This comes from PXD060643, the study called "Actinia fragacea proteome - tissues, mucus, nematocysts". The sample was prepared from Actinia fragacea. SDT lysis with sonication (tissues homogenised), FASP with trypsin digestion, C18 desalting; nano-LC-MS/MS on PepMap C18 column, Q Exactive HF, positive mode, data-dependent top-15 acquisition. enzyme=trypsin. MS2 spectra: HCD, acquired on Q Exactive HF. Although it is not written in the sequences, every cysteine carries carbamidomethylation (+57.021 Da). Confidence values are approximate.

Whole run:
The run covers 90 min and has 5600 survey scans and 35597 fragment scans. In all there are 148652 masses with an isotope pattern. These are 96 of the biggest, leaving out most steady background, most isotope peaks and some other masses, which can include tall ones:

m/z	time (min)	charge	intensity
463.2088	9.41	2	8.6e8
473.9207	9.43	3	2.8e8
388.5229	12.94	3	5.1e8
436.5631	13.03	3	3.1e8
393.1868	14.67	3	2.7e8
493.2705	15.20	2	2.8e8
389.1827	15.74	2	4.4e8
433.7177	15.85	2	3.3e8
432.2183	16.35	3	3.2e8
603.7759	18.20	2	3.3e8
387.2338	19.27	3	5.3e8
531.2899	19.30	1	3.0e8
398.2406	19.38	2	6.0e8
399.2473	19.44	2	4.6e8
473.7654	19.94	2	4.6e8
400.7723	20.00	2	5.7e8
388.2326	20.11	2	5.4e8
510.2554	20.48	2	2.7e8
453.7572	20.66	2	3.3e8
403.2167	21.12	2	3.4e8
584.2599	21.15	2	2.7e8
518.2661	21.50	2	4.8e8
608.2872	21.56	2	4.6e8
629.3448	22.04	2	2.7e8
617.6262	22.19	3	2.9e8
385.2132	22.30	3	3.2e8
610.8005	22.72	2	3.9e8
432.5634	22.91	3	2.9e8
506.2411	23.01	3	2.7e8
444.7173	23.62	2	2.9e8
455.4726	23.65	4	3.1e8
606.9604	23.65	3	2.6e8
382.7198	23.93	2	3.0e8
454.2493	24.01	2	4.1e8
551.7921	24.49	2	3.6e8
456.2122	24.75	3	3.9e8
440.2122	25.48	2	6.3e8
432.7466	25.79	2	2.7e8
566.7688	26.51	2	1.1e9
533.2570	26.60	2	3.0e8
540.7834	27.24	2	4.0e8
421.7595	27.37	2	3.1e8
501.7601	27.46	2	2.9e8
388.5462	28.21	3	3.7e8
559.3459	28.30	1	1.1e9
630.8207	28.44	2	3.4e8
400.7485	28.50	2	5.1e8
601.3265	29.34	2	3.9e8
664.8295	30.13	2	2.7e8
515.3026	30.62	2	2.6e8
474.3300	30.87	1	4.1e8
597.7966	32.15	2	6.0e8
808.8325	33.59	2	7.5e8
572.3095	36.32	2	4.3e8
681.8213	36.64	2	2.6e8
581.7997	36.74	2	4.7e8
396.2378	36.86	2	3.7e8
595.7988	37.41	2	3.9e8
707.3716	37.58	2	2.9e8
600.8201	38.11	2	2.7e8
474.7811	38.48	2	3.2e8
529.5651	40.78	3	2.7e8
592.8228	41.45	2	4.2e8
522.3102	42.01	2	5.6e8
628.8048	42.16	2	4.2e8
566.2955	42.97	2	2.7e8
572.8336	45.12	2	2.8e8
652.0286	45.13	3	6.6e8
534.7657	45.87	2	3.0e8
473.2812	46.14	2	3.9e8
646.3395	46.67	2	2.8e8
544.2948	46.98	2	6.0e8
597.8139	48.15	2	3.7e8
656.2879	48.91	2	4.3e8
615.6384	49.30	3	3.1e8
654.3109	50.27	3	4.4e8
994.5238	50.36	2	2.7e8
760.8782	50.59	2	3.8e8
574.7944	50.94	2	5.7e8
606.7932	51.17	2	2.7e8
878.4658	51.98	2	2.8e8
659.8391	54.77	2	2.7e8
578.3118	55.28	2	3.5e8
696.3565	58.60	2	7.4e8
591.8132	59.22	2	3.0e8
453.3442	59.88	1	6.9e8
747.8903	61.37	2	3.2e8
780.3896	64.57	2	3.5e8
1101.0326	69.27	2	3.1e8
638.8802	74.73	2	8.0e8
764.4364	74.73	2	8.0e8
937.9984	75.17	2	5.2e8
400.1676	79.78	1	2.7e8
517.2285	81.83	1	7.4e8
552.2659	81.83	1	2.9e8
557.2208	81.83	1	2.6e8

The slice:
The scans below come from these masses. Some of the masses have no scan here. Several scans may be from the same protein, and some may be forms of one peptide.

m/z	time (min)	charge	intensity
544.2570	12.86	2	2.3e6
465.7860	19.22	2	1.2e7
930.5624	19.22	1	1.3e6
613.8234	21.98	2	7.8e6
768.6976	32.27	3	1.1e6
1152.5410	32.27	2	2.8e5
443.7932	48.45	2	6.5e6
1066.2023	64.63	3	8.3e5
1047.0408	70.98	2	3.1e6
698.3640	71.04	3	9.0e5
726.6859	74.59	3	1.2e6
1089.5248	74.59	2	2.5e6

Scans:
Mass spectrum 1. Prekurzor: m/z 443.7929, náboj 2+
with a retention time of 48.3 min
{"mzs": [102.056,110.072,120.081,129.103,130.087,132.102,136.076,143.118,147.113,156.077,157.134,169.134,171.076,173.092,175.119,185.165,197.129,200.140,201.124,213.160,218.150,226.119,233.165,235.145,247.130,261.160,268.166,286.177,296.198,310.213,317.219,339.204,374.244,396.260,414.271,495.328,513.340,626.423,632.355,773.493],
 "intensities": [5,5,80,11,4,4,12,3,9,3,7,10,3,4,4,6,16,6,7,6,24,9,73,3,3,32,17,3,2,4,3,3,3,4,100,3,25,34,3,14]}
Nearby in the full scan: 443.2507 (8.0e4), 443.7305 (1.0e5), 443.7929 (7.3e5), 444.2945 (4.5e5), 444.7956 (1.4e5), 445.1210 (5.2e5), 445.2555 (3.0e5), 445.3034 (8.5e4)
Peak annotations: 147.11 is y(1), 218.15 is y(2), 317.22 is y(3), 414.27 is y(4), 513.34 is y(5), 626.42 is y(6), 773.49 is y(7), 261.16 is b(2), 374.24 is b(3), 129.10 is y(1)-H2O, 130.09 is y(1)-NH3, 200.14 is y(2)-H2O, 201.12 is y(2)-NH3, 396.26 is y(4)-H2O, 233.17 is a(2), 169.13 is internal-VP-CO, 185.17 is internal-IV-CO, 197.13 is internal-VP, 213.16 is internal-IV, 268.17 is internal-PVA, 296.20 is internal-VPV, 310.21 is internal-IVP, 120.08 is imm. F
Likeliest peptide: LFIVPVAK (very high)
Source protein: Talin-2-like (LOC116304195, A0A6P8IU60, Actinia tenebrosa)

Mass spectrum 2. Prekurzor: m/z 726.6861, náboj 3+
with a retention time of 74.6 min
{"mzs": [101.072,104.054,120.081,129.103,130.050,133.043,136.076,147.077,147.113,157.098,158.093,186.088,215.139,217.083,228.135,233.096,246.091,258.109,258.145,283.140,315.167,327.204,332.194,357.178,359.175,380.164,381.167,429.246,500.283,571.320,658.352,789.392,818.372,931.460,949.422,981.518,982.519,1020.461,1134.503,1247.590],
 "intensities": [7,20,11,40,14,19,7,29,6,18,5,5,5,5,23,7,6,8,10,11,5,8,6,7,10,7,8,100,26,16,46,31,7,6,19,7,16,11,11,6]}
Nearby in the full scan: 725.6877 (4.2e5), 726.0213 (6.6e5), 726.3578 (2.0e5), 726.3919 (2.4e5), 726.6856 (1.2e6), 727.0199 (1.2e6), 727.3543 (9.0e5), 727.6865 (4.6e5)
Peak annotations: 147.11 is y(1), 332.19 is y(3), 429.25 is y(4), 500.28 is y(5), 571.32 is y(6), 658.35 is y(7), 789.39 is y(8), 949.42 is y(9), 1020.46 is y(10), 1134.50 is y(11), 1247.59 is y(12), 157.10 is b(2), 258.15 is b(3), 818.37 is b(8), 931.46 is b(9), 315.17 is y(3)-NH3, 129.10 is a(2), 158.09 is internal-NA-CO, 186.09 is internal-NA, 217.08 is internal-TD, 228.14 is internal-IN, 246.09 is internal-NM, 283.14 is internal-PGQ, 359.18 is internal-INM, 101.07 is imm. Q, 104.05 is imm. M, 133.04 is imm. C(cam)
Likeliest peptide: GVTDSINMLLNACMSAAPGQK (very high)
Source protein: Talin-2-like (LOC116304195, A0A6P8IU60, Actinia tenebrosa)

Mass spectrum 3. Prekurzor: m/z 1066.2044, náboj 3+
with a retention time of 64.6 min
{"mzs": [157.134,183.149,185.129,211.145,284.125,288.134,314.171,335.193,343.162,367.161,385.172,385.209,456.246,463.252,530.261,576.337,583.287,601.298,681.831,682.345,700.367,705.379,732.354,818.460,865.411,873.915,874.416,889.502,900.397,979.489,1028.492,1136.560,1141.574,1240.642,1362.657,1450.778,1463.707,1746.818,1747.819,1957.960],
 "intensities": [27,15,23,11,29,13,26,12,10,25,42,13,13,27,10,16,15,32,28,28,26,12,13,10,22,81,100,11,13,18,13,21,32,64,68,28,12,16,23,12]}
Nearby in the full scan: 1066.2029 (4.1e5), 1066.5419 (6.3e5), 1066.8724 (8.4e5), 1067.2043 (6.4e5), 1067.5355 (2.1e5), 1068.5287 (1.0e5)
Peak annotations: 335.19 is y(3), 463.25 is y(5), 576.34 is y(6), 705.38 is y(7), 818.46 is y(8), 889.50 is y(9), 1136.56 is y(11), 1362.66 is y(13), 681.83 is y(13)^2, 1463.71 is y(14), 732.35 is y(14)^2, 1746.82 is y(17), 873.92 is y(17)^2, 185.13 is b(2), 314.17 is b(3), 385.21 is b(4), 456.25 is b(5), 900.40 is b(9), 1028.49 is b(10), 1141.57 is b(11), 1240.64 is b(12), 1450.78 is b(14), 157.13 is a(2), 183.15 is internal-PL-CO, 211.15 is internal-PL, 284.13 is internal-PGE, 343.16 is internal-EAAA, 385.17 is internal-PGET, 874.42 is y(17)^2+i, 1747.82 is y(17)+i
Likeliest peptide: AIEAAADEEKLVPLPGETPESCALELGATSK (very high)
Source protein: Talin-2-like (LOC116304195, A0A6P8IU60, Actinia tenebrosa)

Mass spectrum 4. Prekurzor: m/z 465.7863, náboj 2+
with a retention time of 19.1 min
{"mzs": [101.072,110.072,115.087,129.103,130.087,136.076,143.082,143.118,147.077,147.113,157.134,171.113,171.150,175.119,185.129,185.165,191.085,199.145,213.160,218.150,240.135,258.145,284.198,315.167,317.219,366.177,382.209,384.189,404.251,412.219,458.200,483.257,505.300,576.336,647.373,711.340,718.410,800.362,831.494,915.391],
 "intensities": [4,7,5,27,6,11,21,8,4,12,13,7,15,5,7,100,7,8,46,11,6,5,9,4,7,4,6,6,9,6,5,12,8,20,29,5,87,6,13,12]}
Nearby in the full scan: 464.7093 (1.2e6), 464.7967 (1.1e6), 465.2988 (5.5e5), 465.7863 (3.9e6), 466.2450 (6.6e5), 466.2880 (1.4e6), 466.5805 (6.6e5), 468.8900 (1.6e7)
Peak annotations: 147.11 is y(1), 218.15 is y(2), 317.22 is y(3), 404.25 is y(4), 505.30 is y(5), 576.34 is y(6), 647.37 is y(7), 718.41 is y(8), 831.49 is y(9), 213.16 is b(2), 284.20 is b(3), 129.10 is y(1)-H2O, 130.09 is y(1)-NH3, 185.17 is a(2), 115.09 is internal-AA-CO, 143.08 is internal-AA, 143.12 is internal-VA-CO, 157.13 is internal-LA-CO, 171.11 is internal-VA, 185.13 is internal-LA, 240.14 is internal-SVA-H2O, 258.15 is internal-SVA, 315.17 is internal-AAAT
Likeliest peptide: VLAAATSVAK (very high)
Source protein: Talin-2-like (LOC116304195, A0A6P8IU60, Actinia tenebrosa)

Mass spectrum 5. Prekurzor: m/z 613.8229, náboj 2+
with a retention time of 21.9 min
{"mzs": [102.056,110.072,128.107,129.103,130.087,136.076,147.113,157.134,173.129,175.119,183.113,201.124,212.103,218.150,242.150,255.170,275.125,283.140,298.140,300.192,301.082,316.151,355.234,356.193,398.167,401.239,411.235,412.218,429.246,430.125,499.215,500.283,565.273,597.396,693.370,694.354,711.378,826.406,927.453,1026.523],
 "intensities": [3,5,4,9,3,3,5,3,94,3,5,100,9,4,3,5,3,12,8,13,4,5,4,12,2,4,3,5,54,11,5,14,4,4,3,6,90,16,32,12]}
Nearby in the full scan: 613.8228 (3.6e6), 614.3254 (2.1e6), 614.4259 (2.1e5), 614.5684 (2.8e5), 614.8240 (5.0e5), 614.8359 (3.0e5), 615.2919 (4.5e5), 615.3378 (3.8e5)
Peak annotations: 147.11 is y(1), 218.15 is y(2), 429.25 is y(4), 500.28 is y(5), 711.38 is y(7), 356.19 is y(7)^2, 826.41 is y(8), 927.45 is y(9), 1026.52 is y(10), 201.12 is b(2), 300.19 is b(3), 401.24 is b(4), 129.10 is y(1)-H2O, 130.09 is y(1)-NH3, 411.24 is y(4)-H2O, 412.22 is y(4)-NH3, 694.35 is y(7)-NH3, 183.11 is b(2)-H2O, 173.13 is a(2), 212.10 is internal-PN, 283.14 is internal-PNA, 298.14 is internal-VTD-H2O, 316.15 is internal-VTD, 398.17 is internal-DPNA, 565.27 is internal-PNAPNA
Likeliest peptide: SLVTDPNAPNAK (very high)
Source protein: Talin-2-like (LOC116304195, A0A6P8IU60, Actinia tenebrosa)

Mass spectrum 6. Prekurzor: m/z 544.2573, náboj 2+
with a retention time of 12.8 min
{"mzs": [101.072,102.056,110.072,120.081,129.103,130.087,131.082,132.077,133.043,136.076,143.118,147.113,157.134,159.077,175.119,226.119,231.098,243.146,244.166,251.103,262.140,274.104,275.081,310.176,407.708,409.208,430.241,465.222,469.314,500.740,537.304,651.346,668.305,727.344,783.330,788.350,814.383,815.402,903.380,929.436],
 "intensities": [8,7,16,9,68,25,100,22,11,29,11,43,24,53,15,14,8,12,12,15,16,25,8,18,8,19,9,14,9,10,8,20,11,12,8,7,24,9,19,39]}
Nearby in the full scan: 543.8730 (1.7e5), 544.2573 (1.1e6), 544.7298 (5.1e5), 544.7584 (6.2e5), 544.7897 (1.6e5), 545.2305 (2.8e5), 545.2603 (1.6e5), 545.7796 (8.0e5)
Peak annotations: 147.11 is y(1), 262.14 is y(2), 409.21 is y(3), 537.30 is y(4), 651.35 is y(5), 407.71 is y(6)^2, 929.44 is y(7), 465.22 is y(7)^2, 500.74 is y(8)^2, 159.08 is b(2), 274.10 is b(3), 129.10 is y(1)-H2O, 130.09 is y(1)-NH3, 131.08 is a(2), 243.15 is internal-NK, 120.08 is imm. F, 136.08 is imm. Y
Likeliest peptide: SADYNKFDK (very high)
Source protein: Talin-2-like (LOC116304195, A0A6P8IU60, Actinia tenebrosa)

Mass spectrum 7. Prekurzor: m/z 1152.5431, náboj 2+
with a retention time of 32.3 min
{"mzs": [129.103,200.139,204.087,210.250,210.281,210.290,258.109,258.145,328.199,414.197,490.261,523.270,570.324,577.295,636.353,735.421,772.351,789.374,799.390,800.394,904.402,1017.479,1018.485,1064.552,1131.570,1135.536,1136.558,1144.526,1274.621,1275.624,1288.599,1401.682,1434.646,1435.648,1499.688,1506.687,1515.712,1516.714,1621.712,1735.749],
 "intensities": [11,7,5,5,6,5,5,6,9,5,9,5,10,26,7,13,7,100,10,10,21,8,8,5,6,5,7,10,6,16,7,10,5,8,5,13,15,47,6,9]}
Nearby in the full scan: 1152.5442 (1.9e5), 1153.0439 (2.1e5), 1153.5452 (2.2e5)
Peak annotations: 490.26 is y(4), 577.30 is y(5), 789.37 is y(7), 904.40 is y(8), 1017.48 is y(9), 1274.62 is y(12), 1434.65 is y(13), 200.14 is b(2), 328.20 is b(3), 570.32 is b(5), 799.39 is b(7), 1515.71 is b(14), 129.10 is y(1)-H2O, 258.15 is y(2)-NH3, 772.35 is y(7)-NH3, 258.11 is internal-QE, 414.20 is internal-INDA, 800.39 is b(7)+i, 1018.49 is y(9)+i, 1435.65 is y(13)+i
Likeliest peptide: AKQEINDACGSLLDPDSSQQK (very high)
Source protein: Talin-2-like (LOC116304195, A0A6P8IU60, Actinia tenebrosa)

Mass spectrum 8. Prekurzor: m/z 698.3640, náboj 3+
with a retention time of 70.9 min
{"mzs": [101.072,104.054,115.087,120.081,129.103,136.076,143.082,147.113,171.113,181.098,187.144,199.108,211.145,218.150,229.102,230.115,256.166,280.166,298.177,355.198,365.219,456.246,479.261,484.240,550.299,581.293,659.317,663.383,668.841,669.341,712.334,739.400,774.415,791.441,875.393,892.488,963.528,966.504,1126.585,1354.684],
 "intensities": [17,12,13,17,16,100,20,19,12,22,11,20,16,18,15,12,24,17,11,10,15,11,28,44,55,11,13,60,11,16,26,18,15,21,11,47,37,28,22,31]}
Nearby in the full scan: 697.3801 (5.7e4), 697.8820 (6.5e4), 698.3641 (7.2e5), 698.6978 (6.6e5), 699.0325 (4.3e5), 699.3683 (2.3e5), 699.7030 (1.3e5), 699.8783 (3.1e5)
Peak annotations: 147.11 is y(1), 218.15 is y(2), 365.22 is y(3), 479.26 is y(4), 550.30 is y(5), 663.38 is y(6), 791.44 is y(7), 892.49 is y(8), 963.53 is y(9), 1126.59 is y(10), 1354.68 is y(12), 143.08 is b(2), 256.17 is b(3), 739.40 is b(8), 129.10 is y(1)-H2O, 774.42 is y(7)-NH3, 668.84 is y(12)-H2O^2, 115.09 is a(2), 171.11 is internal-PT-CO, 181.10 is internal-PT-H2O, 199.11 is internal-PT, 211.15 is internal-LP, 229.10 is internal-PM, 230.12 is internal-TQ, 280.17 is internal-PTV-H2O, 298.18 is internal-PTV, 355.20 is internal-PTVG, 484.24 is internal-PTVGE, 581.29 is internal-PTVGEP, 101.07 is imm. Q, 104.05 is imm. M, 120.08 is imm. F, 136.08 is imm. Y, 669.34 is y(12)-H2O^2+i
Likeliest peptide: AALPTVGEPMYATQLANFAK (very high)
Source protein: Talin-2-like (LOC116304195, A0A6P8IU60, Actinia tenebrosa)

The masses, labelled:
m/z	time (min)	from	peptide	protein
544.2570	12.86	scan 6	SADYNKFDK	Talin-2-like (A0A6P8IU60)
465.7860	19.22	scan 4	VLAAATSVAK	Talin-2-like (A0A6P8IU60)
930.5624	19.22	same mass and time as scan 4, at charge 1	VLAAATSVAK	Talin-2-like (A0A6P8IU60)
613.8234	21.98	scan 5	SLVTDPNAPNAK	Talin-2-like (A0A6P8IU60)
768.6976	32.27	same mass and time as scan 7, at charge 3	AKQEINDACGSLLDPDSSQQK	Talin-2-like (A0A6P8IU60)
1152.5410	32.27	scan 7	AKQEINDACGSLLDPDSSQQK	Talin-2-like (A0A6P8IU60)
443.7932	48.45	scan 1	LFIVPVAK	Talin-2-like (A0A6P8IU60)
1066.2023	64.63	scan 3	AIEAAADEEKLVPLPGETPESCALELGATSK	Talin-2-like (A0A6P8IU60)
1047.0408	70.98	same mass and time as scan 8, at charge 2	AALPTVGEPMYATQLANFAK	Talin-2-like (A0A6P8IU60)
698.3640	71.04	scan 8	AALPTVGEPMYATQLANFAK	Talin-2-like (A0A6P8IU60)
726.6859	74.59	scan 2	GVTDSINMLLNACMSAAPGQK	Talin-2-like (A0A6P8IU60)
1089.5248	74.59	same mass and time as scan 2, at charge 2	GVTDSINMLLNACMSAAPGQK	Talin-2-like (A0A6P8IU60)

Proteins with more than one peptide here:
- Scans 1, 2, 3, 4, 5, 6, 7 and 8: 8 peptides of Talin-2-like (LOC116304195, A0A6P8IU60, Actinia tenebrosa). These scans cover residues 1013-1020, 1027-1046, 1087-1117, 1342-1353, 1362-1382, 1437-1445 and 1491-1521 of its 2562 residues.